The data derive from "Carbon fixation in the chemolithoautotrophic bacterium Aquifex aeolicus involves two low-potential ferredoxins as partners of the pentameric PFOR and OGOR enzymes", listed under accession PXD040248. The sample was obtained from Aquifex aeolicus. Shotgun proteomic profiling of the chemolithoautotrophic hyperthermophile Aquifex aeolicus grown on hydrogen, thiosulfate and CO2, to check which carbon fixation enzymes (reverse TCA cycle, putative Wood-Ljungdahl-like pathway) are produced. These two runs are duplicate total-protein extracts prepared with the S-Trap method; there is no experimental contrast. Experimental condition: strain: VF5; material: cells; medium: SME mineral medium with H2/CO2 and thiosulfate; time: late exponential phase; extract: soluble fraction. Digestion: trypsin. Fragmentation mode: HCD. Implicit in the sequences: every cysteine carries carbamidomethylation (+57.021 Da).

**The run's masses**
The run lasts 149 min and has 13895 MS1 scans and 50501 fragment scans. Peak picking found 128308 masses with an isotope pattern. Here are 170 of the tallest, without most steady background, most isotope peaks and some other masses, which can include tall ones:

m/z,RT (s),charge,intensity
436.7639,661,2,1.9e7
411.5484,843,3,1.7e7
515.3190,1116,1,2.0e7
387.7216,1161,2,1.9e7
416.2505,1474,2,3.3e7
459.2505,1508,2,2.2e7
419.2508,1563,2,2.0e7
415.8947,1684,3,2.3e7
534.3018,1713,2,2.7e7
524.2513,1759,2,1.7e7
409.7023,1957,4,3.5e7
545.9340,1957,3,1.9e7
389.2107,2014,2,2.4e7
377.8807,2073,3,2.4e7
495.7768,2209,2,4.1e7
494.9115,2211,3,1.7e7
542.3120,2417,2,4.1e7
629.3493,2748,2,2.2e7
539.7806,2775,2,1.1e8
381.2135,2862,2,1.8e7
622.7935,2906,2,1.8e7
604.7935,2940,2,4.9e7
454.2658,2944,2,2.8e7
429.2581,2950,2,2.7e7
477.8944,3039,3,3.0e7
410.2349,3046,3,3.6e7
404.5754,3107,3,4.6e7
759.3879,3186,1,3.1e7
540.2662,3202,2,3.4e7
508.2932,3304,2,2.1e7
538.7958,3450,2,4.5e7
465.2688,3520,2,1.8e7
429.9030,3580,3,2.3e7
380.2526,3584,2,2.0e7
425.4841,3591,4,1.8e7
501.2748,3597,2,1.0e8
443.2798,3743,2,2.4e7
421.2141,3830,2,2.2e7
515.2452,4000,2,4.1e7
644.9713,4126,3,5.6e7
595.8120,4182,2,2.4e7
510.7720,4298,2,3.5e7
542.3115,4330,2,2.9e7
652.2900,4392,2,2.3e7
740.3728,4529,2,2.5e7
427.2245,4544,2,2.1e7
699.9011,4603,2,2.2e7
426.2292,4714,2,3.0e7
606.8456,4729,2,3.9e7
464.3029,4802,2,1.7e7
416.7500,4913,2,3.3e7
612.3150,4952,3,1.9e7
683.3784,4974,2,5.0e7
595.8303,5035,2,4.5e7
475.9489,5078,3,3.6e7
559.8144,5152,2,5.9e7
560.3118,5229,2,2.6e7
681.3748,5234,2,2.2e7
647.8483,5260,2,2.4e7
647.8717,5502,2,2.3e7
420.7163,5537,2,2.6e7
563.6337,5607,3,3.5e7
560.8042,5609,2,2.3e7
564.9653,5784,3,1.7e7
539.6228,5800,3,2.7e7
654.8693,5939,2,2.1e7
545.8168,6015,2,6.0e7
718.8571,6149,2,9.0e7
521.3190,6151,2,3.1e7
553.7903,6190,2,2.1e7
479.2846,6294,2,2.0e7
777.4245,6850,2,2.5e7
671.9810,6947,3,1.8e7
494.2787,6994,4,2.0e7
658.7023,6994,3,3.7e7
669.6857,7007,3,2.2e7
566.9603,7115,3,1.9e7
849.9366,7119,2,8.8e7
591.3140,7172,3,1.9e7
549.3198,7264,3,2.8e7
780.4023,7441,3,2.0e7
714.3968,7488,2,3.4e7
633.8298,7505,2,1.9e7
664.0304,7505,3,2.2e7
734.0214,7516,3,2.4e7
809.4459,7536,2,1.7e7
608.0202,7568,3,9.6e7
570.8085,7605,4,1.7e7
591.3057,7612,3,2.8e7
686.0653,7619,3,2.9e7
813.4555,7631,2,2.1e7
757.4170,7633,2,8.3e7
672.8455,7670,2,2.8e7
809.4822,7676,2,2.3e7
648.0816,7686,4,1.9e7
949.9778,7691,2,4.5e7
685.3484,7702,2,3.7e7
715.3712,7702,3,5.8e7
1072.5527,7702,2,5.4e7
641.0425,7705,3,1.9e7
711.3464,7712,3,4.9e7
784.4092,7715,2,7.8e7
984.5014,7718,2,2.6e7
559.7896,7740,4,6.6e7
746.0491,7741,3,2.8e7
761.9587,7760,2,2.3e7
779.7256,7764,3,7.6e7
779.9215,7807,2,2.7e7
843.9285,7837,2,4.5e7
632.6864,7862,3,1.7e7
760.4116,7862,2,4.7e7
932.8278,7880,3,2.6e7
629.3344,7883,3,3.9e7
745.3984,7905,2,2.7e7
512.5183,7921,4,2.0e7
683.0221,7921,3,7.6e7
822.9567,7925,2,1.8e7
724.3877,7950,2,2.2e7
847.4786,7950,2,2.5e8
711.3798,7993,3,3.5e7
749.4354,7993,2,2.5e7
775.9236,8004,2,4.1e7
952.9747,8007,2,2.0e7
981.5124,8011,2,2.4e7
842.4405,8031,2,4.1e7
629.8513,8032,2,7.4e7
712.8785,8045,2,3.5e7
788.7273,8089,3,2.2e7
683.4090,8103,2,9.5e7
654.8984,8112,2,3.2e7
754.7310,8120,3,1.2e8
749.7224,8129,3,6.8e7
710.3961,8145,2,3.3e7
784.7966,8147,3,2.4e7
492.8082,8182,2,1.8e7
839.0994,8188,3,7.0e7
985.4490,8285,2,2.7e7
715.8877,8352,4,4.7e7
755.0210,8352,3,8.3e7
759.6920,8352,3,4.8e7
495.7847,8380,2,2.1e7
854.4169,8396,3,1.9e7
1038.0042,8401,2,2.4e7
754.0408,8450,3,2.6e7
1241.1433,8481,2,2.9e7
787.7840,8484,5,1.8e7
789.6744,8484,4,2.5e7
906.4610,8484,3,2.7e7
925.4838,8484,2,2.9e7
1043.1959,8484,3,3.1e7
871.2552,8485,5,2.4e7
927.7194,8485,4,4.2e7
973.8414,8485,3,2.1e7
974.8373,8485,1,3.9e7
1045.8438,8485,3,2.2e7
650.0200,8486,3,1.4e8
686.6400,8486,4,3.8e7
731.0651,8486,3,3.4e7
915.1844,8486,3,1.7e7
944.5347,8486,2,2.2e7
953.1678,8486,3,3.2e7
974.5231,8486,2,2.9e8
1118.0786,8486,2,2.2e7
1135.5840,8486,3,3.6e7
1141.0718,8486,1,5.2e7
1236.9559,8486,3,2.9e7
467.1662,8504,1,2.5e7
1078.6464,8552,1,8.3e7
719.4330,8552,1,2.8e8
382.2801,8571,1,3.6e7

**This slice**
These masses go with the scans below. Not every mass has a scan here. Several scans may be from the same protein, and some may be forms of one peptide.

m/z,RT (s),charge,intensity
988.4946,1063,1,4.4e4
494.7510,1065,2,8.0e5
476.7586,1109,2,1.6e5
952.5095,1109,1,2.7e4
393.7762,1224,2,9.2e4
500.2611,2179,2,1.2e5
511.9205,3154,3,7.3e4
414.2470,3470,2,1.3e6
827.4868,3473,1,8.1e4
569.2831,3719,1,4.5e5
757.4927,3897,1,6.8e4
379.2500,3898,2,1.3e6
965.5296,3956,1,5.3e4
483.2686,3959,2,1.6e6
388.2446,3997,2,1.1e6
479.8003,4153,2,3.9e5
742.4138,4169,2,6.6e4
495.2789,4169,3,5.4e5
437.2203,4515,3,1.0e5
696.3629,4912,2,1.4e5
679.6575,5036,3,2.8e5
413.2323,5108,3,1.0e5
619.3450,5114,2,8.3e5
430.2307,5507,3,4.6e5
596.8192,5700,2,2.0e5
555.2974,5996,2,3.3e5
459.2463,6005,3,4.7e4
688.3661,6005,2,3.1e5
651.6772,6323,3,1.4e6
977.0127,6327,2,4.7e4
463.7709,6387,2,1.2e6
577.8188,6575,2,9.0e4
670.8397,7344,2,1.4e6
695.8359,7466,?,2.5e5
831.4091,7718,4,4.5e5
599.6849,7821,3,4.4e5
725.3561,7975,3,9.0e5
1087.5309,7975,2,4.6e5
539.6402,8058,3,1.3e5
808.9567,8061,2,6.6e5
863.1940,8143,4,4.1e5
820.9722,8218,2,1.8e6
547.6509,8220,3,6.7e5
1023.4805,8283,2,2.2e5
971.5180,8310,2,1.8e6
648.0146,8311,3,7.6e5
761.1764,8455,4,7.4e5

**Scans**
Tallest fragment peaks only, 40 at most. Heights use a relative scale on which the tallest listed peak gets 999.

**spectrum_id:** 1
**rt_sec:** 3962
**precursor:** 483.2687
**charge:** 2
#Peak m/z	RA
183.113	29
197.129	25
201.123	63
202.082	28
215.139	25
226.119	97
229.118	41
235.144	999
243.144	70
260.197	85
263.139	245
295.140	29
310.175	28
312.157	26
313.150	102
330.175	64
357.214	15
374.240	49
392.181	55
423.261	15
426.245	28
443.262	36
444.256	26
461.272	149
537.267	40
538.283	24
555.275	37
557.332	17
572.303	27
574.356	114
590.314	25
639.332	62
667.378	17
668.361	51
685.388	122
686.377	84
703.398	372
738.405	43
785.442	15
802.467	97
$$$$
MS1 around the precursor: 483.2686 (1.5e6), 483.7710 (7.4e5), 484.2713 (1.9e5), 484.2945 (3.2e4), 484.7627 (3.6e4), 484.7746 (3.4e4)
Plausible peptides:
#1 YVELSNKI (99%)
Peak identities: y2 at 260.197 | y3 at 374.240 | y4 at 461.272 | y5 at 574.356 | y6 at 703.398 | y7 at 802.467 | b2 at 263.139 | b3 at 392.181 | y3-NH3 at 357.214 | y4-H2O at 443.262 | y5-NH3 at 557.332 | y6-H2O at 685.388 | y6-NH3 at 686.377 | y7-NH3 at 785.442 | a2 at 235.144 | int LS-H2O at 183.113 | int LS at 201.123 | int SN at 202.082 | int NK at 243.144 | int SNK at 330.175
Probably co-isolated: EVVTDLYK (2+, m/z 483.76): b2 at 229.118 | y2 at 310.175 | y3 at 423.261 | y4 at 538.283 | y5 at 639.332 | y6 at 738.405

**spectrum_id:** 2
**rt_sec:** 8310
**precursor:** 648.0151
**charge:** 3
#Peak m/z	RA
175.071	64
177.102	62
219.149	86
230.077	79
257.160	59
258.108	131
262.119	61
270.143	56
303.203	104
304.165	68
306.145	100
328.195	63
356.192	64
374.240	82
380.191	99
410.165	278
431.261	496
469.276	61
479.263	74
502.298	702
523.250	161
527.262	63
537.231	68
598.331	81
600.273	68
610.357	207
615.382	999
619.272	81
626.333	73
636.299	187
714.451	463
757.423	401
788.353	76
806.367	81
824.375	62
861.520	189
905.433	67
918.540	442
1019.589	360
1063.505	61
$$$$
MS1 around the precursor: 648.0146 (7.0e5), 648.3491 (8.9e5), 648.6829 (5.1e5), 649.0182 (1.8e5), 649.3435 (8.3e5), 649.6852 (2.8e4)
Plausible peptides:
#1 SSTFNVSTVTGFVLAGAGVK (99%)
Peak identities: y3 at 303.203 | y4 at 374.240 | y5 at 431.261 | y6 at 502.298 | y7 at 615.382 | y8 at 714.451 | y9 at 861.520 | y10 at 918.540 | y11 at 1019.589 | y13++ at 610.357 | b2 at 175.071 | b5 at 537.231 | b6 at 636.299 | b8 at 824.375 | b3-H2O at 258.108 | b6-NH3 at 619.272 | b8-H2O at 806.367 | b9-H2O at 905.433 | b11-H2O at 1063.505 | int FN at 262.119 | int GFV at 304.165 | int TGF at 306.145

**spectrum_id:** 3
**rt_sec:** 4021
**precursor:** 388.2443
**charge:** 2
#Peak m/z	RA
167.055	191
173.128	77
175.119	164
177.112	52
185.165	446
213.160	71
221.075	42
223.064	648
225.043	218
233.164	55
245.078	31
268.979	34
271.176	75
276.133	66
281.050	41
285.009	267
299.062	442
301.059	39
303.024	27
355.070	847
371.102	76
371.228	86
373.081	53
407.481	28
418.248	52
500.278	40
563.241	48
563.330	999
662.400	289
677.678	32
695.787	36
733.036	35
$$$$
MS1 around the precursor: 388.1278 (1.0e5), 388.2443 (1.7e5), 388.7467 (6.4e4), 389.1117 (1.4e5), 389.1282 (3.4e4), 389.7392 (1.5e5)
Plausible peptides:
#1 IVGAFIR (85%)
Peak identities: y1 at 175.119 | y5 at 563.330 | y6 at 662.400 | b2 at 213.160 | y2-NH3 at 271.176 | y3-NH3 at 418.248 | a2 at 185.165 | int GAF at 276.133

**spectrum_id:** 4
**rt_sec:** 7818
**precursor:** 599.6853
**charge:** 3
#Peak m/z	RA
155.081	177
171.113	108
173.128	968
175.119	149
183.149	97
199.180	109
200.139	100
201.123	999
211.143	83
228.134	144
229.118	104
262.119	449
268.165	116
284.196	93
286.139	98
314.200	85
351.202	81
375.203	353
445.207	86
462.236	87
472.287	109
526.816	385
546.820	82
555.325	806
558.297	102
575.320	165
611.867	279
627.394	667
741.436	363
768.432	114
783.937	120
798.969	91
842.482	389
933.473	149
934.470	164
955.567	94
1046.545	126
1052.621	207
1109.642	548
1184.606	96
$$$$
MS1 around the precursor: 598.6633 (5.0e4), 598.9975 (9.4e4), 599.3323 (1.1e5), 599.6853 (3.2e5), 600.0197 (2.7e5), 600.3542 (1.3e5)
Plausible peptides:
#1 SIFNLIGPLTNPAGVKR (99%)
Peak identities: y1 at 175.119 | y6 at 627.394 | y6++ at 314.200 | y7 at 741.436 | y10 at 1052.621 | y10++ at 526.816 | y11 at 1109.642 | y11++ at 555.325 | y12++ at 611.867 | y15++ at 798.969 | b2 at 201.123 | b4 at 462.236 | b5 at 575.320 | b8 at 842.482 | b9 at 955.567 | b4-NH3 at 445.207 | b5-NH3 at 558.297 | a2 at 173.128 | int GP at 155.081 | int IG at 171.113 | int PL-CO at 183.149 | int NL-CO at 200.139 | int PL at 211.143 | int NL at 228.134 | int FN at 262.119 | int IGP at 268.165 | int LIG at 284.196 | int IFN at 375.203

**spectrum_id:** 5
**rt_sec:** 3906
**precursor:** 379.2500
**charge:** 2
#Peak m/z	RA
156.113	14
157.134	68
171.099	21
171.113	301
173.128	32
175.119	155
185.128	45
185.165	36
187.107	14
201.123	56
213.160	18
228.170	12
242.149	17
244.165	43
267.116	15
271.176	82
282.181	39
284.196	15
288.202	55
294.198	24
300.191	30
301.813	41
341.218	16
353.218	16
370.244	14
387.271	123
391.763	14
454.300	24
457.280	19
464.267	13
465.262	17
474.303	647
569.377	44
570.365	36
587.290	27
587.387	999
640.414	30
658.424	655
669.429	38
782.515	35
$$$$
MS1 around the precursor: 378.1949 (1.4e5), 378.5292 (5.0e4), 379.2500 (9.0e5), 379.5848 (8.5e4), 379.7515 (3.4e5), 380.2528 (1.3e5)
Plausible peptides:
#1 VALSVLR (99%)
Peak identities: y1 at 175.119 | y2 at 288.202 | y3 at 387.271 | y4 at 474.303 | y5 at 587.387 | y5++ at 294.198 | y6 at 658.424 | b2 at 171.113 | b3 at 284.196 | y2-NH3 at 271.176 | y4-NH3 at 457.280 | y5-H2O at 569.377 | y5-NH3 at 570.365 | y6-H2O at 640.414 | b4-H2O at 353.218 | p-H2O++ at 370.244 | int LS-CO at 173.128 | int VL-CO at 185.165 | int SV at 187.107 | int LS at 201.123 | int VL at 213.160 | int LSV-H2O at 282.181 | int LSV at 300.191
Probably co-isolated: IAGILSKPLPK (3+, m/z 379.58): b2 at 185.128 | b3 at 242.149 | y2 at 244.165 | y4 at 454.300 | y6 at 669.429 | y7 at 782.515

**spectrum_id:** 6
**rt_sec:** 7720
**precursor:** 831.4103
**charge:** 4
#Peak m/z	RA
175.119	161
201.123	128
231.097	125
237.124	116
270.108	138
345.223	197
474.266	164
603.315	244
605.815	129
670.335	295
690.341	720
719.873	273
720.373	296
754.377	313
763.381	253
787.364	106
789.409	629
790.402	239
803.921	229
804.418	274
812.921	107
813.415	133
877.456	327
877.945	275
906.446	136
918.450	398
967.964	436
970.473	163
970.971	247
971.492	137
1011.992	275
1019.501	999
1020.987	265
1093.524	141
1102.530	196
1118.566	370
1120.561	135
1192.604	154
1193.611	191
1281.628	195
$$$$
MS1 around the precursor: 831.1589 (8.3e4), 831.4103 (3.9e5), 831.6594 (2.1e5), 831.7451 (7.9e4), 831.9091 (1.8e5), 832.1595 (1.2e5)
Plausible peptides:
#1 KAFVVHGEGGIDEVSVEGETYVTEVSEEGIR isolated at M+1 (99%)
Peak identities: y1 at 175.119 | y3 at 345.223 | y4 at 474.266 | y5 at 603.315 | y6 at 690.341 | y7 at 789.409 | y8 at 918.450 | y9 at 1019.501 | y10 at 1118.566 | y11 at 1281.628 | b12++ at 605.815 | b13++ at 670.335 | b14++ at 719.873 | b15++ at 763.381 | b16++ at 812.921 | b19++ at 970.473 | b20++ at 1020.987 | b21++ at 1102.530 | b12-H2O at 1192.604 | b15-H2O++ at 754.377 | b16-H2O++ at 803.921 | b20-H2O++ at 1011.992 | b21-H2O++ at 1093.524 | int VT at 201.123 | int ET at 231.097 | b14++ iso1 at 720.373 | b16-H2O++ iso1 at 804.418 | b19++ iso1 at 970.971 | b12-H2O iso1 at 1193.611

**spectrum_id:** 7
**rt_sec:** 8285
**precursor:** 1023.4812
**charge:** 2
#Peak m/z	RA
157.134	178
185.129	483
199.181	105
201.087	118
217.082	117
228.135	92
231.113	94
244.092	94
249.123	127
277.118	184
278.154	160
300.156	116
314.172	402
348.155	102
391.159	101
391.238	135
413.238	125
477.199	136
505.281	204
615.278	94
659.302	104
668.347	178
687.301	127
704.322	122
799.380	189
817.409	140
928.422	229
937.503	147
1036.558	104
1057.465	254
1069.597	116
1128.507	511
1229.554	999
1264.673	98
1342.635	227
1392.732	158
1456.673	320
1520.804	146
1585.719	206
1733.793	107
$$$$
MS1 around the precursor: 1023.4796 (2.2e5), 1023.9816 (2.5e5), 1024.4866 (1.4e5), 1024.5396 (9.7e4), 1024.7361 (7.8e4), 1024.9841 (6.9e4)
Plausible peptides:
#1 IAEFENLTAEEMYNLMK (99%)
Peak identities: y2 at 278.154 | y3 at 391.238 | y4 at 505.281 | y5 at 668.347 | y6 at 799.380 | y7 at 928.422 | y8 at 1057.465 | y9 at 1128.507 | y10 at 1229.554 | y10++ at 615.278 | y11 at 1342.635 | y12 at 1456.673 | y13 at 1585.719 | b2 at 185.129 | b3 at 314.172 | b6 at 704.322 | b7 at 817.409 | b6-NH3 at 687.301 | a2 at 157.134 | int AE at 201.087 | int NL at 228.135 | int EN at 244.092 | int EF-CO at 249.123 | int EF at 277.118 | int AEF at 348.155 | int FEN at 391.159 | int AEFE at 477.199

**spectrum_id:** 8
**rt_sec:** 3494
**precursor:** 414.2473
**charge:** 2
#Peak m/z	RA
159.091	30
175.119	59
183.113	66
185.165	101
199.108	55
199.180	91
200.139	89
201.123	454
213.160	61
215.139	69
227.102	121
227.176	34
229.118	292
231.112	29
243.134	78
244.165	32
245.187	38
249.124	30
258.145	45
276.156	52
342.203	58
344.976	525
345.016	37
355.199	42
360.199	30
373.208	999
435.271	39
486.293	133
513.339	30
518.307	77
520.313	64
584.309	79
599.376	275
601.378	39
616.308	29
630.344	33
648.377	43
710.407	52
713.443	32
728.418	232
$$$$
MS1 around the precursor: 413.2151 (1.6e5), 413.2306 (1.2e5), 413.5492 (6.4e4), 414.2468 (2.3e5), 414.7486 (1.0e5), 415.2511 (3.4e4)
Plausible peptides:
#1 VELLPEK (99%)
Peak identities: y2 at 276.156 | y3 at 373.208 | y4 at 486.293 | y5 at 599.376 | y6 at 728.418 | b2 at 229.118 | b3 at 342.203 | y2-H2O at 258.145 | y3-H2O at 355.199 | y6-H2O at 710.407 | a2 at 201.123 | int PE-CO at 199.108 | int LL-CO at 199.180 | int EL-CO at 215.139 | int PE at 227.102 | int LL at 227.176 | int EL at 243.134

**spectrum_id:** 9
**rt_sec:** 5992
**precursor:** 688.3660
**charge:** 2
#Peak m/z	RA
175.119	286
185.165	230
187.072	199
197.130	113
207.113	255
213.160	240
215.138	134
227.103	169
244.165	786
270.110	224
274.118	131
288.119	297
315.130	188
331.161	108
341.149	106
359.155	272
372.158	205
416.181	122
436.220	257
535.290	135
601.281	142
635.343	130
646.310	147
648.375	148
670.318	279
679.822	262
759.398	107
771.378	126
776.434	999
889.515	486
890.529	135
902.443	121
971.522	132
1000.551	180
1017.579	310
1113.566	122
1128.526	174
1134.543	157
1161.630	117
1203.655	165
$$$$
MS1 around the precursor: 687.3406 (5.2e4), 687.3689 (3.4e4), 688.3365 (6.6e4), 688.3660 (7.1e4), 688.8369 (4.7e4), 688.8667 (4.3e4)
Plausible peptides:
#1 ATDAQIGALVMGTK (99%)
Peak identities: y4 at 436.220 | y5 at 535.290 | y6 at 648.375 | y8 at 776.434 | y9 at 889.515 | y10 at 1017.579 | b3 at 288.119 | b4 at 359.155 | y8-NH3 at 759.398 | y10-NH3 at 1000.551 | b3-H2O at 270.110 | b4-H2O at 341.149 | a4 at 331.161 | int LV-CO at 185.165 | int DA at 187.072 | int LV at 213.160 | int DAQ at 315.130

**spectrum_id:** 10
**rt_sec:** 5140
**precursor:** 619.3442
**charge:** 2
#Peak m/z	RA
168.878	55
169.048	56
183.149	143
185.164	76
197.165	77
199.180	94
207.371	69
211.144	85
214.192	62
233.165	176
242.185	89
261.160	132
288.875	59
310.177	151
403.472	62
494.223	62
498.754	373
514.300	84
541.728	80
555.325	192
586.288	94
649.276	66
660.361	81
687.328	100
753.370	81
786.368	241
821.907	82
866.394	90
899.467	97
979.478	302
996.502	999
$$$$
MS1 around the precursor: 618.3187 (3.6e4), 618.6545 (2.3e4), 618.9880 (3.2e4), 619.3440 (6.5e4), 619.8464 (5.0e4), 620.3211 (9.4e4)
Plausible peptides:
#1 KIPLAEFEYK (99%)
Peak identities: y2 at 310.177 | y4 at 586.288 | y6 at 786.368 | y7 at 899.467 | y8 at 996.502 | y8++ at 498.754 | b2 at 242.185 | y8-NH3 at 979.478 | a2 at 214.192 | int IP-CO at 183.149 | int IP at 211.144

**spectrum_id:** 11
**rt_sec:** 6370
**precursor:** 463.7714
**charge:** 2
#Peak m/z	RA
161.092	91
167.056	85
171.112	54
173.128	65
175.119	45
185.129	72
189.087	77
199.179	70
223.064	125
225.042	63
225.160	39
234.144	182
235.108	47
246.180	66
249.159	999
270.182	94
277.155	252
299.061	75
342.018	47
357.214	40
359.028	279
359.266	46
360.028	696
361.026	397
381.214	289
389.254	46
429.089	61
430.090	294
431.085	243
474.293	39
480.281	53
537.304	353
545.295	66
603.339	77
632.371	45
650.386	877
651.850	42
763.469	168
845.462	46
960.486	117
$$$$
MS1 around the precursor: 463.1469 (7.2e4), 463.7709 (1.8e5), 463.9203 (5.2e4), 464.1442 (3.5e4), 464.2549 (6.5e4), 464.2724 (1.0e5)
Plausible peptides:
#1 YLLGVFSK (99%)
Peak identities: y2 at 234.144 | y3 at 381.214 | y4 at 480.281 | y5 at 537.304 | y6 at 650.386 | y7 at 763.469 | b2 at 277.155 | y6-H2O at 632.371 | a2 at 249.159 | int LG at 171.112 | int FS at 235.108 | int LGV at 270.182

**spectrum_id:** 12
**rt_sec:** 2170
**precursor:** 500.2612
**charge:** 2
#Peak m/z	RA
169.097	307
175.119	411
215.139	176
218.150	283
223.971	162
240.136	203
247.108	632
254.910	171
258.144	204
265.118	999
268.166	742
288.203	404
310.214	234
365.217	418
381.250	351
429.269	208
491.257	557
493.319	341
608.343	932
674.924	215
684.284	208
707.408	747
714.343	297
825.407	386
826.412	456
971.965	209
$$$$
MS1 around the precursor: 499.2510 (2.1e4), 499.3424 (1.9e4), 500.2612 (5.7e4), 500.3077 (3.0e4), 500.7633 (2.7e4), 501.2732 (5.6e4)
Plausible peptides:
#1 EYVDKFAK (95%)
Peak identities: y2 at 218.150 | y3 at 365.217 | y4 at 493.319 | y5 at 608.343 | y6 at 707.408 | a2 at 265.118 | p-H2O++ at 491.257

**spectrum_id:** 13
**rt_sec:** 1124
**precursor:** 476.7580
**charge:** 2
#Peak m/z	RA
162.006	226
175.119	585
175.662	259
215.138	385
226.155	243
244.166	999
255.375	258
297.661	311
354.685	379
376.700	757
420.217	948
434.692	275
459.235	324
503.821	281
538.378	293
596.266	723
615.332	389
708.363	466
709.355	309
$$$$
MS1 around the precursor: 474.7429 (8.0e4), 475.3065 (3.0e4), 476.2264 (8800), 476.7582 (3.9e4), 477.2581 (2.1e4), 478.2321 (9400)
Plausible peptides:
#1 ISHEEIPK (99%)
Peak identities: y2 at 244.166 | y5 at 615.332 | y6++ at 376.700 | y7++ at 420.217 | b5 at 596.266 | b6 at 709.355 | y2-H2O at 226.155

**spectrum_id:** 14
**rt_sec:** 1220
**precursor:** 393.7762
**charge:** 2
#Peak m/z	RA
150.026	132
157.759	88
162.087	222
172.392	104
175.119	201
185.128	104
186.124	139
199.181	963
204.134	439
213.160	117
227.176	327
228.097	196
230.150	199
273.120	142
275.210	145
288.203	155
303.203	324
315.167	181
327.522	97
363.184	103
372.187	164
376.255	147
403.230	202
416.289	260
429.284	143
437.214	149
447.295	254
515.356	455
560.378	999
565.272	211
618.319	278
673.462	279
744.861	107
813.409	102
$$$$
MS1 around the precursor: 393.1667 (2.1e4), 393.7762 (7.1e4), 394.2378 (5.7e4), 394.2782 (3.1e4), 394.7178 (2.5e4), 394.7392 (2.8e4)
Plausible peptides:
#1 LLLATKK (95%)
Peak identities: y2 at 275.210 | y3 at 376.255 | y4 at 447.295 | y5 at 560.378 | y6 at 673.462 | b2 at 227.176 | y4-H2O at 429.284 | a2 at 199.181 | int LA at 185.128 | int TK at 230.150

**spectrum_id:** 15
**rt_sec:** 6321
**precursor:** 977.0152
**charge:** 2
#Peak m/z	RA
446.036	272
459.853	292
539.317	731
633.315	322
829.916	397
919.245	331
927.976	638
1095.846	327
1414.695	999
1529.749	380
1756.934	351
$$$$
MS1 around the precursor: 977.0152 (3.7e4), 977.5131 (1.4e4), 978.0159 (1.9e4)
Plausible peptides:
#1 VPVKDPEELVDVVGTGGDK (60%)
Peak identities: y7 at 633.315 | y14 at 1414.695 | y15 at 1529.749 | b5 at 539.317

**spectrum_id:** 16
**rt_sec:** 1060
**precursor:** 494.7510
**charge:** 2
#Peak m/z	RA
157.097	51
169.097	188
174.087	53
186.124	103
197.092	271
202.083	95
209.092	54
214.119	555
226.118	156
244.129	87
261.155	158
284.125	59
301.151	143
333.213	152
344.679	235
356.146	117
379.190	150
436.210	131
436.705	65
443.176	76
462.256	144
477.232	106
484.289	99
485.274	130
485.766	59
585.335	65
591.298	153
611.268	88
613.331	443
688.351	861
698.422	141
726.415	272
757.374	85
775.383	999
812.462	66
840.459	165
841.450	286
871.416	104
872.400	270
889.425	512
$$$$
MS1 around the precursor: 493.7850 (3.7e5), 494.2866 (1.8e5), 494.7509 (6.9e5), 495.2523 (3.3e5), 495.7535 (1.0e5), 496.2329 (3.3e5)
Plausible peptides:
#1 VNSPEESVK (99%)
Peak identities: y3 at 333.213 | y4 at 462.256 | y5 at 591.298 | y6 at 688.351 | y6++ at 344.679 | y7 at 775.383 | y8 at 889.425 | b2 at 214.119 | b3 at 301.151 | y7-H2O at 757.374 | y7-H2O++ at 379.190 | y8-H2O at 871.416 | y8-NH3 at 872.400 | y8-H2O++ at 436.210 | y8-NH3++ at 436.705 | b2-NH3 at 197.092 | b3-NH3 at 284.125 | a2 at 186.124 | int NS-CO at 174.087 | int NS at 202.083 | int PEE at 356.146 | int SPEE at 443.176

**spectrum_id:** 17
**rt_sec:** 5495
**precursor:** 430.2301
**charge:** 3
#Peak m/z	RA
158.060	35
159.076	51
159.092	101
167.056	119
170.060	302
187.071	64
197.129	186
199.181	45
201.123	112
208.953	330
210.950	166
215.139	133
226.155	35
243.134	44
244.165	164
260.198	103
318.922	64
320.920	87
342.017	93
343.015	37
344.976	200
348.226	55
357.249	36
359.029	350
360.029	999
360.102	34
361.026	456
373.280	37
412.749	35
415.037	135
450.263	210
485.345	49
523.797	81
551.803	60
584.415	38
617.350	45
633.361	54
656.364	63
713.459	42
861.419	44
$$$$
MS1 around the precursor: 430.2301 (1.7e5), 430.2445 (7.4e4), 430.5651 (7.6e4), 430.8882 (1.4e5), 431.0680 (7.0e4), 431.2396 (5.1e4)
Plausible peptides:
#1 WKLEDDEIIK (90%)
Peak identities: y2 at 260.198 | y3 at 373.280 | y5 at 617.350 | y7 at 861.419 | y9++ at 551.803 | immonium W at 159.092
Probably co-isolated: ELFGEEVKIPK (3+, m/z 430.24): b2 at 243.134 | y2 at 244.165 | y3 at 357.249 | y4 at 485.345 | y5 at 584.415 | y6 at 713.459

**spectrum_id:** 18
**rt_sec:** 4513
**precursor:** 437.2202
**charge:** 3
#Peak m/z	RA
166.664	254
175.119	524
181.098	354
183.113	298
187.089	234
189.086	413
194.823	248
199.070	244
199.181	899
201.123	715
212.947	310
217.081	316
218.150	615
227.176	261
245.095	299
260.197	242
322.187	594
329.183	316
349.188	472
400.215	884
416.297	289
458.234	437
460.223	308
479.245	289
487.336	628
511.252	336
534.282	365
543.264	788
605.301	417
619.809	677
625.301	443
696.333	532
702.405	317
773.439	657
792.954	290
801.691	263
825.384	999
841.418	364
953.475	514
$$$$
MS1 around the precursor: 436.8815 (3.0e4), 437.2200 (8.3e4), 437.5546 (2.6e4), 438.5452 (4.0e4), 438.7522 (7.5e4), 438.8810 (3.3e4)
Plausible peptides:
#1 AGDIKEAFEMAK (99%)
Peak identities: y2 at 218.150 | y3 at 349.188 | y5 at 625.301 | y6 at 696.333 | y7 at 825.384 | y8 at 953.475 | y11++ at 619.809 | y2-NH3 at 201.123 | y4-H2O at 460.223 | int KEA at 329.183

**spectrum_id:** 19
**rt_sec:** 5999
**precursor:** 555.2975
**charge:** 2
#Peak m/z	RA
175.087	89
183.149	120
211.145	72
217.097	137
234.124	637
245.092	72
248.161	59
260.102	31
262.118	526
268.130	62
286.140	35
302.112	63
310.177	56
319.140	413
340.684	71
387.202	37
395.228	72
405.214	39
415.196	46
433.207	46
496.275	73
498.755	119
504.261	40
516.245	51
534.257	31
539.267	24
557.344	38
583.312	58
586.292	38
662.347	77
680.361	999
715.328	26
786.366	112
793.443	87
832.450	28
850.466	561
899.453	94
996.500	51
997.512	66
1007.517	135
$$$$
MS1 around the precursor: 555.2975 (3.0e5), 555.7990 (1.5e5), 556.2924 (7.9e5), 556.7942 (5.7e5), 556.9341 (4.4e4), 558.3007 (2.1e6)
Relative to scan 10, the neutral mass is about 128.09 Da lighter. Shared peaks include scan 10's y2, y4, y6, y7, y8 and y8++.
Plausible peptides:
#1 IPLAEFEYK (90%)
Peak identities: y2 at 310.177 | y4 at 586.292 | y5 at 715.328 | y6 at 786.366 | y7 at 899.453 | y8 at 996.500 | y8++ at 498.755 | b2 at 211.145 | a2 at 183.149

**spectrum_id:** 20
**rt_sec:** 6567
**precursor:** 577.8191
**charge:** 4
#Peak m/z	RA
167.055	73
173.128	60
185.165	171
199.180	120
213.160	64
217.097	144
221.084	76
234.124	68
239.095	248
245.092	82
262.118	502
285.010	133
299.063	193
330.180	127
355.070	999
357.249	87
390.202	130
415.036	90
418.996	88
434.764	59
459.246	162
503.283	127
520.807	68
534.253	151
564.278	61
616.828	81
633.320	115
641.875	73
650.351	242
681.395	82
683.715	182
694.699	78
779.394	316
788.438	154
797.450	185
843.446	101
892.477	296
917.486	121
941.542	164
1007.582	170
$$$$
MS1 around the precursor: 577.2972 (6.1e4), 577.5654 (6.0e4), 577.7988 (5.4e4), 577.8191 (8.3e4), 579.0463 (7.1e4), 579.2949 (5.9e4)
Plausible peptides:
#1 VVRVPVKDPEELVDVVGTGGDK isolated at M+1 (60%)
Peak identities: y6 at 534.253 | y7 at 633.320 | b12++ at 681.395 | b14++ at 788.438

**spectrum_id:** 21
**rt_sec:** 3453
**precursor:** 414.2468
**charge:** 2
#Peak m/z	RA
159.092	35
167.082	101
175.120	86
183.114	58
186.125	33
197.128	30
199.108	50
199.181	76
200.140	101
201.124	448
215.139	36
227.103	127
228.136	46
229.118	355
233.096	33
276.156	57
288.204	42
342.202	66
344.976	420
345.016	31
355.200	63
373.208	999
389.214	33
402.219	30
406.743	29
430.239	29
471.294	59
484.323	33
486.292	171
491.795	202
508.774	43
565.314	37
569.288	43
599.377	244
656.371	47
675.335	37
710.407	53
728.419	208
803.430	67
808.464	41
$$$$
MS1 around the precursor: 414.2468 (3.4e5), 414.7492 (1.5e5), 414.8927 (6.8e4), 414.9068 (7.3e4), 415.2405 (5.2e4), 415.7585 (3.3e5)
Same precursor as scan 8. Recurring here: that scan's b2, b3, y2, y3, y4, y5 and y6.
Plausible peptides:
#1 VELLPEK (99%)
Peak identities: y2 at 276.156 | y3 at 373.208 | y4 at 486.292 | y5 at 599.377 | y6 at 728.419 | b2 at 229.118 | b3 at 342.202 | y3-H2O at 355.200 | y6-H2O at 710.407 | a2 at 201.124 | int PE-CO at 199.108 | int PE at 227.103

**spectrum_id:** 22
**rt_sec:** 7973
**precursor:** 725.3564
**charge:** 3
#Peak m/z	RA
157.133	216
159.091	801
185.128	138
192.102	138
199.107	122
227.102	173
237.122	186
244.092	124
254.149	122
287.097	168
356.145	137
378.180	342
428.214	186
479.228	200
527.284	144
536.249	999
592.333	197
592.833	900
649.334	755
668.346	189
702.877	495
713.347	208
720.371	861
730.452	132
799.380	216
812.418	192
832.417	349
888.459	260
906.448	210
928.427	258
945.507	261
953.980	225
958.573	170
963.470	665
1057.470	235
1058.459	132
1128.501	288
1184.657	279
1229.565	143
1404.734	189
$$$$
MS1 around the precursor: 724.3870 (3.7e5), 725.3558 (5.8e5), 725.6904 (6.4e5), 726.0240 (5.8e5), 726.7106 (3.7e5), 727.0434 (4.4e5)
Compared with scan 7, this peptide measures about 128.10 Da heavier. The peaks in common include scan 7's y5, y6, y7, y8, y9 and y10. Shifted by that mass: scan 7's b6 to 832.417 (b7 here), b7 to 945.507 (b8 here).
Plausible peptides:
#1 KIAEFENLTAEEMYNLMK (90%)
Peak identities: y5 at 668.346 | y6 at 799.380 | y7 at 928.427 | y8 at 1057.470 | y9 at 1128.501 | y10 at 1229.565 | b7 at 832.417 | b8 at 945.507

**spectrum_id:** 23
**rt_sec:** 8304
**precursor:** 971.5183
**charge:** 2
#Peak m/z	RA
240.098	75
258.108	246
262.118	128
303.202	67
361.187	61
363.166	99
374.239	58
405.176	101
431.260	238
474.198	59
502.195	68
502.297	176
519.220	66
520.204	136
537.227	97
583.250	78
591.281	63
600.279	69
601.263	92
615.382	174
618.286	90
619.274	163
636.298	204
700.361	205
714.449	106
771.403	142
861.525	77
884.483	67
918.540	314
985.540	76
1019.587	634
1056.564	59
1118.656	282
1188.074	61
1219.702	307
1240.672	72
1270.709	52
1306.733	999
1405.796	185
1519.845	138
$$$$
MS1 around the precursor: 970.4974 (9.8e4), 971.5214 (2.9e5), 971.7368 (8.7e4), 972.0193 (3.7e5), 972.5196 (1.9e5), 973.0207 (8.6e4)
The same neutral mass as scan 2, in a different charge state and at about the same time. Shared peaks include that scan's y4, y5, y6, y7, y8, y9, y10 and y11.
Plausible peptides:
#1 SSTFNVSTVTGFVLAGAGVK (99%)
Peak identities: y3 at 303.202 | y4 at 374.239 | y5 at 431.260 | y6 at 502.297 | y7 at 615.382 | y8 at 714.449 | y9 at 861.525 | y10 at 918.540 | y11 at 1019.587 | y12 at 1118.656 | y13 at 1219.702 | y14 at 1306.733 | y15 at 1405.796 | y16 at 1519.845 | y18++ at 884.483 | b5 at 537.227 | b6 at 636.298 | b3-H2O at 258.108 | b4-H2O at 405.176 | b5-H2O at 519.220 | b5-NH3 at 520.204 | b6-H2O at 618.286 | b6-NH3 at 619.274 | int FN at 262.118 | int FNV at 361.187 | int TFN at 363.166

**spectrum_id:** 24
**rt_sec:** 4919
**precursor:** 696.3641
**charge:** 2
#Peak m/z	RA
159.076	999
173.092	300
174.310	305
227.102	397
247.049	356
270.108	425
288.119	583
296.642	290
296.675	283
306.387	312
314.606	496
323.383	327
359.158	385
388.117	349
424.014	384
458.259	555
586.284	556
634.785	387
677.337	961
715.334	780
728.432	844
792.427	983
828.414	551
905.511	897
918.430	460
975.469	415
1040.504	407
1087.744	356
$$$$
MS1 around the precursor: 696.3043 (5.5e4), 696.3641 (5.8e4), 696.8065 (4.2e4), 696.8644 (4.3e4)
Compared with scan 9, this peptide measures about 16.00 Da heavier. Recurring here: that scan's b3 and b4. Moved by the same mass: scan 9's y8 to 792.427, y9 to 905.511.
Plausible peptides:
#1 ATDAQIGALVM(ox)GTK (90%)
Peak identities: y8 at 792.427 | y9 at 905.511 | b2 at 173.092 | b3 at 288.119 | b4 at 359.158 | y8-CH4SO at 728.432 | b3-H2O at 270.108

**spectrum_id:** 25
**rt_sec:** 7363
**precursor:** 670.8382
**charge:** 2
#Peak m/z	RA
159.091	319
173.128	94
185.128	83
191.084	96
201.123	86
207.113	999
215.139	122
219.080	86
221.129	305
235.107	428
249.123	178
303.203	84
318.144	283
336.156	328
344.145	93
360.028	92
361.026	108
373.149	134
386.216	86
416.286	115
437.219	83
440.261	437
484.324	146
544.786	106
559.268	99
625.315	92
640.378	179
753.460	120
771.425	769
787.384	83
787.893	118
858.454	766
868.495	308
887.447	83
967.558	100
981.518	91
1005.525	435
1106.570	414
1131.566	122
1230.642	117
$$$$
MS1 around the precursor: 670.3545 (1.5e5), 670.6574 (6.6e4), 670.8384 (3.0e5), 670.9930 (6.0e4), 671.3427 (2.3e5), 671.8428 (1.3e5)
Plausible peptides:
#1 SFTFSPEELGVK (99%)
Peak identities: y3 at 303.203 | y4 at 416.286 | y7 at 771.425 | y7++ at 386.216 | y8 at 858.454 | y9 at 1005.525 | y10 at 1106.570 | b2 at 235.107 | b3 at 336.156 | y10-H2O++ at 544.786 | b3-H2O at 318.144 | a2 at 207.113 | int FT-CO at 221.129 | int FT at 249.123 | int PEELGV at 625.315

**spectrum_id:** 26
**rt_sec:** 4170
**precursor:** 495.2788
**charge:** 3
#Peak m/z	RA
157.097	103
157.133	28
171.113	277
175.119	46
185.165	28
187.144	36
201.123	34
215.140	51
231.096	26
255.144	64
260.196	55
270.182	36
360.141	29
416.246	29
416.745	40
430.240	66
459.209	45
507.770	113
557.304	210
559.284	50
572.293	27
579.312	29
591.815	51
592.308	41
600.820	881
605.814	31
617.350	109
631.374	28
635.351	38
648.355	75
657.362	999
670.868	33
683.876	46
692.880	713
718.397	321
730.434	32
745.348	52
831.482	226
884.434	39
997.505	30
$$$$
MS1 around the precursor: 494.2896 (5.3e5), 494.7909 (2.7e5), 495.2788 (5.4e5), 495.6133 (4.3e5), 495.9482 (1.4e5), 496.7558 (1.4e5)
Relative to scan 5, the neutral mass is about 726.33 Da heavier. The peaks in common include scan 5's b2 and y1. Moved by the same mass, divided by the ion's charge: that scan's y5++ to 657.362 (y12++ here).
Plausible peptides:
#1 VALSVLRGEEGTPR (99%)
Peak identities: y1 at 175.119 | y4 at 430.240 | y5 at 559.284 | y7 at 745.348 | y9++ at 507.770 | y10++ at 557.304 | y11++ at 600.820 | y12++ at 657.362 | y13++ at 692.880 | b2 at 171.113 | y2-NH3 at 255.144 | y9-NH3 at 997.505 | y11-H2O++ at 591.815 | y11-NH3++ at 592.308 | y12-H2O++ at 648.355 | y13-H2O++ at 683.876 | int LS at 201.123
Probably co-isolated: GVITEEVIK (2+, m/z 494.29): b2 at 157.097 | y2 at 260.196 | b3 at 270.182 | y5 at 617.350 | y6 at 718.397 | y7 at 831.482

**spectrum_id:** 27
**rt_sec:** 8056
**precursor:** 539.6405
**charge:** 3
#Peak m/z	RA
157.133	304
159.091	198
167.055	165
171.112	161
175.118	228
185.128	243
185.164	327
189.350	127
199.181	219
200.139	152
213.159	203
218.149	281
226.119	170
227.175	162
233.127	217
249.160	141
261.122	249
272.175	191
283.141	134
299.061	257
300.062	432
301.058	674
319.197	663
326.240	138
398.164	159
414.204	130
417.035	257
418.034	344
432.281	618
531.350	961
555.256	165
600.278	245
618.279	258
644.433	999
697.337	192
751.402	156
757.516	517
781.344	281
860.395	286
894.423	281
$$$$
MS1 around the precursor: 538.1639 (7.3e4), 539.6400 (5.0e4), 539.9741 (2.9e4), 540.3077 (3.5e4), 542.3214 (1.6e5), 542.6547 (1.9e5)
Plausible peptides:
#1 IWNGEPYLLVITAK (99%)
Peak identities: y2 at 218.149 | y3 at 319.197 | y4 at 432.281 | y5 at 531.350 | y6 at 644.433 | y7 at 757.516 | b5 at 600.278 | b6 at 697.337 | b7 at 860.395 | y2-H2O at 200.139 | a2 at 272.175 | int LV-CO at 185.164 | int LL-CO at 199.181 | int LV at 213.159 | int LL at 227.175 | int PY-CO at 233.127 | int PY at 261.122 | int NGEP at 398.164 | immonium W at 159.091

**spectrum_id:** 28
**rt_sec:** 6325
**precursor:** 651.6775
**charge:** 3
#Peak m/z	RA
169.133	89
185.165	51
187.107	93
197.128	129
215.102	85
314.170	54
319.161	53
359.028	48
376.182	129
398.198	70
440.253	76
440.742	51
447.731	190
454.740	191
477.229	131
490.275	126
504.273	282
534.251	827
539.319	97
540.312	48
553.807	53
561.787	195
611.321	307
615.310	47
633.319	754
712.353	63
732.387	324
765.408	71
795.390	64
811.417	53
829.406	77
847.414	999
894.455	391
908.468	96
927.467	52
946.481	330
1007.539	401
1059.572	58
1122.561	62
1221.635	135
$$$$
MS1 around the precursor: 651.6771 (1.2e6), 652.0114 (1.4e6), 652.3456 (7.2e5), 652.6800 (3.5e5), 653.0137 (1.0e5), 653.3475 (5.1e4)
Plausible peptides:
#1 VPVKDPEELVDVVGTGGDK (99%)
Peak identities: y3 at 319.161 | y4 at 376.182 | y5 at 477.229 | y6 at 534.251 | y7 at 633.319 | y8 at 732.387 | y9 at 847.414 | y10 at 946.481 | y11 at 1059.572 | b2 at 197.128 | b5 at 539.319 | b7 at 765.408 | b8 at 894.455 | b8++ at 447.731 | b9 at 1007.539 | b9++ at 504.273 | b10++ at 553.807 | b11 at 1221.635 | b11++ at 611.321 | y7-H2O at 615.310 | a2 at 169.133 | int VD-CO at 187.107 | int VD at 215.102 | int VDV at 314.170

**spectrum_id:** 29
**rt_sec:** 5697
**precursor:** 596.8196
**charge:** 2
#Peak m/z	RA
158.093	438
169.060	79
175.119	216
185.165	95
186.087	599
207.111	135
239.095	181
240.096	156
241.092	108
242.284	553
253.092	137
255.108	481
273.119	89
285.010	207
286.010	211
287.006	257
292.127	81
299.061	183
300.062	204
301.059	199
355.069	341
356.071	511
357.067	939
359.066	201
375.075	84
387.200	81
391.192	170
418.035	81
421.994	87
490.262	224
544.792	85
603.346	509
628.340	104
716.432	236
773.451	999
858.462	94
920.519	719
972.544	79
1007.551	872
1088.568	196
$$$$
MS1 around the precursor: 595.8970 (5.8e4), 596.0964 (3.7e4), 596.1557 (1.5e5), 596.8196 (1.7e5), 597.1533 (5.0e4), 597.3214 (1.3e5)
Plausible peptides:
#1 NASFGILVSER (99%)
Peak identities: y1 at 175.119 | y3 at 391.192 | y4 at 490.262 | y5 at 603.346 | y6 at 716.432 | y7 at 773.451 | y8 at 920.519 | y9 at 1007.551 | b2 at 186.087 | b3 at 273.119 | b2-NH3 at 169.060 | b3-H2O at 255.108 | a2 at 158.093 | int SFG at 292.127

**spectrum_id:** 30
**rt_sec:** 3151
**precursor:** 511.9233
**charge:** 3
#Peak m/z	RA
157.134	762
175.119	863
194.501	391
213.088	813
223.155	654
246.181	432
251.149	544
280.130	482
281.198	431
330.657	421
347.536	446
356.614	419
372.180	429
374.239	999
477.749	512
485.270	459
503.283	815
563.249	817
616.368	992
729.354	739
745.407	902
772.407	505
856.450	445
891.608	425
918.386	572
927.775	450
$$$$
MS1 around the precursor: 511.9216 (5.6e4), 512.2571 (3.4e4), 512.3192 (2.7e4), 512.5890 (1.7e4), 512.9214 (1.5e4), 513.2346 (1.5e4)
Plausible peptides:
#1 M(ox)KGETPEEIEGAVK (90%)
Peak identities: y2 at 246.181 | y4 at 374.239 | y5 at 503.283 | y6 at 616.368 | y7 at 745.407 | b5 at 563.249 | b6++ at 330.657 | b8 at 918.386 | y5-H2O at 485.270

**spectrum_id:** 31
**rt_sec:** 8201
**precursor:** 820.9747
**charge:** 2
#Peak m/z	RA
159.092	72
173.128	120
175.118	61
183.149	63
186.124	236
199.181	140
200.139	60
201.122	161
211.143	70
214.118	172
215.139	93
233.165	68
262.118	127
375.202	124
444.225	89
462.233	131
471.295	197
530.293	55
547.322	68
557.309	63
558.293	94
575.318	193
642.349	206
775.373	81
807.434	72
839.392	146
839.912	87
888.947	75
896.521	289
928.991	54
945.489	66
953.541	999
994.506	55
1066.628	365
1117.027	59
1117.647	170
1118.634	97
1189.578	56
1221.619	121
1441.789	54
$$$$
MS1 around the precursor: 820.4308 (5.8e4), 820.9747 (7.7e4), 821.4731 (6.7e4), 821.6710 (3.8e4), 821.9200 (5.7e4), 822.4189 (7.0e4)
Compared with scan 4, the neutral mass is about 156.10 Da lighter. Shared peaks include that scan's b2, b4 and b5. Moved by the same mass: that scan's y6 to 471.295 (y5 here), y10 to 896.521 (y9 here), y11 to 953.541 (y10 here).
Plausible peptides:
#1 SIFNLIGPLTNPAGVK (90%)
Peak identities: y5 at 471.295 | y9 at 896.521 | y10 at 953.541 | y11 at 1066.628 | b2 at 201.122 | b4 at 462.233 | b5 at 575.318 | b4-H2O at 444.225 | b5-H2O at 557.309 | b5-NH3 at 558.293 | a2 at 173.128 | a5 at 547.322 | int PL-CO at 183.149 | int PL at 211.143 | int LT at 215.139 | int FN at 262.118 | int IFN at 375.202

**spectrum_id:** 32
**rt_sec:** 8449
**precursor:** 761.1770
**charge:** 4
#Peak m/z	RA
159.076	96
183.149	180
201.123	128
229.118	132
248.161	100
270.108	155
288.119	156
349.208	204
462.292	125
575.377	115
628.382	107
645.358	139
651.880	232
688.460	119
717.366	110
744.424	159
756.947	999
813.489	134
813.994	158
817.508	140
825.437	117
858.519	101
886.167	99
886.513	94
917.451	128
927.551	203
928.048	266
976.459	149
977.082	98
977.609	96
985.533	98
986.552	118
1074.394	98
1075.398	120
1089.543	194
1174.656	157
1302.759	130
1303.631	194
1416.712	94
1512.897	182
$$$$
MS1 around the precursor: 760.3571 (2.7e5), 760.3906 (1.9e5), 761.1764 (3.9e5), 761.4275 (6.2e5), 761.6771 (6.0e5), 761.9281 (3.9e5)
Plausible peptides:
#1 GTEVSGTKDTLVDLIPIKEEVELLITTK (99%)
Peak identities: y2 at 248.161 | y3 at 349.208 | y4 at 462.292 | y5 at 575.377 | y6 at 688.460 | y7 at 817.508 | y10 at 1174.656 | y11 at 1302.759 | y11++ at 651.880 | y13 at 1512.897 | y13++ at 756.947 | y14++ at 813.489 | y16++ at 927.551 | y17++ at 977.082 | b2 at 159.076 | b3 at 288.119 | b10 at 976.459 | b11 at 1089.543 | b13 at 1303.631 | b14 at 1416.712 | b3-H2O at 270.108 | int EV-CO at 201.123 | int EV at 229.118 | y14++ iso1 at 813.994 | y16++ iso1 at 928.048

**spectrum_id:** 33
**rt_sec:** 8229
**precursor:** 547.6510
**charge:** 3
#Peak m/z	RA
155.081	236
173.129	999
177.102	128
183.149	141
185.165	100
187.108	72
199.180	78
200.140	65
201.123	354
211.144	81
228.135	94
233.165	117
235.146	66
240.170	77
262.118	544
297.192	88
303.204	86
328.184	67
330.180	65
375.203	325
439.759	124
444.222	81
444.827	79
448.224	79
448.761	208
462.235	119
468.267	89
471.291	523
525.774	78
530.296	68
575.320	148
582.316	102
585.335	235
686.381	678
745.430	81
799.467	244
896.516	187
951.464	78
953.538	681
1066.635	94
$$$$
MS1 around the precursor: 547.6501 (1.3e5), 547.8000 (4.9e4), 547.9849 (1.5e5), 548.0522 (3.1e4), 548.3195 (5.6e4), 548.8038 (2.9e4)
Same neutral mass as scan 31, in a different charge state and at about the same time. Recurring here: scan 31's b2, b4, b5, y5, y9, y10 and y11.
Plausible peptides:
#1 SIFNLIGPLTNPAGVK (99%)
Peak identities: y3 at 303.204 | y5 at 471.291 | y6 at 585.335 | y7 at 686.381 | y8 at 799.467 | y9 at 896.516 | y9++ at 448.761 | y10 at 953.538 | y11 at 1066.635 | b2 at 201.123 | b4 at 462.235 | b5 at 575.320 | b7 at 745.430 | y9-H2O++ at 439.759 | y10-H2O++ at 468.267 | b3-H2O at 330.180 | b4-H2O at 444.222 | a2 at 173.129 | int GP at 155.081 | int PL-CO at 183.149 | int NL-CO at 200.140 | int PL at 211.144 | int NL at 228.135 | int FN at 262.118 | int IFN at 375.203

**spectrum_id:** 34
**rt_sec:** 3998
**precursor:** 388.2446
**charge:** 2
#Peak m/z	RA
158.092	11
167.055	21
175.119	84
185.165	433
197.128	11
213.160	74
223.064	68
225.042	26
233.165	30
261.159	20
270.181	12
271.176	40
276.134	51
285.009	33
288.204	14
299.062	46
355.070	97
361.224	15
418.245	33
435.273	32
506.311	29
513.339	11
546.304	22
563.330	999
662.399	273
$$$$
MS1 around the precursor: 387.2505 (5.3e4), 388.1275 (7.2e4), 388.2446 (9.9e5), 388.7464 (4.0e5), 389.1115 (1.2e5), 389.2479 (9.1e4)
Same precursor as scan 3 and at about the same time. The peaks in common include scan 3's b2, y1, y5 and y6.
Plausible peptides:
#1 IVGAFIR (95%)
Peak identities: y1 at 175.119 | y2 at 288.204 | y3 at 435.273 | y4 at 506.311 | y5 at 563.330 | y6 at 662.399 | b2 at 213.160 | b3 at 270.181 | y1-NH3 at 158.092 | y2-NH3 at 271.176 | y3-NH3 at 418.245 | y5-NH3 at 546.304 | a2 at 185.165 | int FI-CO at 233.165 | int FI at 261.159 | int GAF at 276.134

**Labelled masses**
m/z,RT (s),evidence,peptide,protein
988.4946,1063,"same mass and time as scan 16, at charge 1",VNSPEESVK,trpD
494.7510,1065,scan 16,VNSPEESVK,trpD
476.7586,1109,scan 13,ISHEEIPK,gyrA
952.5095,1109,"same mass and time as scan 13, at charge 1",ISHEEIPK,gyrA
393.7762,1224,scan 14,LLLATKK,gyrA
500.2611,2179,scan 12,EYVDKFAK,trpD
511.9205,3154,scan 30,M(ox)KGETPEEIEGAVK,trpD
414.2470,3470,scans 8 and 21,VELLPEK,trpD
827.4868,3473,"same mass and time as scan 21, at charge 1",VELLPEK,trpD
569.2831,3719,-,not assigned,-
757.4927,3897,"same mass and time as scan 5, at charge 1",VALSVLR,trpD
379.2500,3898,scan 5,VALSVLR,trpD
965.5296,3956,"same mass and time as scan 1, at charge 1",YVELSNKI,trpD
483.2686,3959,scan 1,YVELSNKI,trpD
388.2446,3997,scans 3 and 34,IVGAFIR,gyrA
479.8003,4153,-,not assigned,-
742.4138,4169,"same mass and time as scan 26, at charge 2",VALSVLRGEEGTPR,trpD
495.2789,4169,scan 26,VALSVLRGEEGTPR,trpD
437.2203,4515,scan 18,AGDIKEAFEMAK,trpD
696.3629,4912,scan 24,ATDAQIGALVM(ox)GTK,trpD
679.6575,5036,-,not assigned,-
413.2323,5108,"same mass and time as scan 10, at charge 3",KIPLAEFEYK,gyrA
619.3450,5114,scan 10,KIPLAEFEYK,gyrA
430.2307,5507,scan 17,WKLEDDEIIK,gyrA
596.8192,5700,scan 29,NASFGILVSER,trpD
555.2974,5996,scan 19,IPLAEFEYK,gyrA
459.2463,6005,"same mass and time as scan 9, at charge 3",ATDAQIGALVMGTK,trpD
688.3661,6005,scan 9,ATDAQIGALVMGTK,trpD
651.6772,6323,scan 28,VPVKDPEELVDVVGTGGDK,trpD
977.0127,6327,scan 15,VPVKDPEELVDVVGTGGDK (uncertain),"trpD, if the peptide is right"
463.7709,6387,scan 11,YLLGVFSK,trpD
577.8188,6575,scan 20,VVRVPVKDPEELVDVVGTGGDK isolated at M+1 (uncertain),"trpD, if the peptide is right"
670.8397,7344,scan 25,SFTFSPEELGVK,trpD
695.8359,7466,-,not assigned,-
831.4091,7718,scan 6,KAFVVHGEGGIDEVSVEGETYVTEVSEEGIR isolated at M+1,trpD
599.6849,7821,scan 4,SIFNLIGPLTNPAGVKR,trpD
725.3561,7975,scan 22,KIAEFENLTAEEMYNLMK,trpD
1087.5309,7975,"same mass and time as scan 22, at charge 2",KIAEFENLTAEEMYNLMK,trpD
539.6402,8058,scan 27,IWNGEPYLLVITAK,gyrA
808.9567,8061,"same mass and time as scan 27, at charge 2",IWNGEPYLLVITAK,gyrA
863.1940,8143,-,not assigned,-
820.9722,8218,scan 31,SIFNLIGPLTNPAGVK,trpD
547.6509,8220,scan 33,SIFNLIGPLTNPAGVK,trpD
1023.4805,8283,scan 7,IAEFENLTAEEMYNLMK,trpD
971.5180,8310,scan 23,SSTFNVSTVTGFVLAGAGVK,trpD
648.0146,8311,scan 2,SSTFNVSTVTGFVLAGAGVK,trpD
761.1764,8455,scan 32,GTEVSGTKDTLVDLIPIKEEVELLITTK,gyrA

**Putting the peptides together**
- Scans 1, 2, 4, 5, 6, 7, 8, 9, 11, 12, 16, 18, 21, 22, 23, 24, 25, 26, 28, 29, 30, 31 and 33: 19 peptides of Anthranilate phosphoribosyltransferase (trpD, O66576). These scans cover residues 10-27, 34-61, 70-108, 134-140, 176-208, 217-259, 268-290, 296-318 and 333-340 of its 340 residues. Scans 15 and 20 may belong here too.
- Scans 3, 10, 13, 14, 17, 19, 27, 32 and 34: 8 peptides of Type 2 topoisomerase subunit A (gyrA, O67108). These scans cover residues 563-569, 576-582, 587-596, 666-679, 685-692, 699-726 and 753-762 of its 769 residues.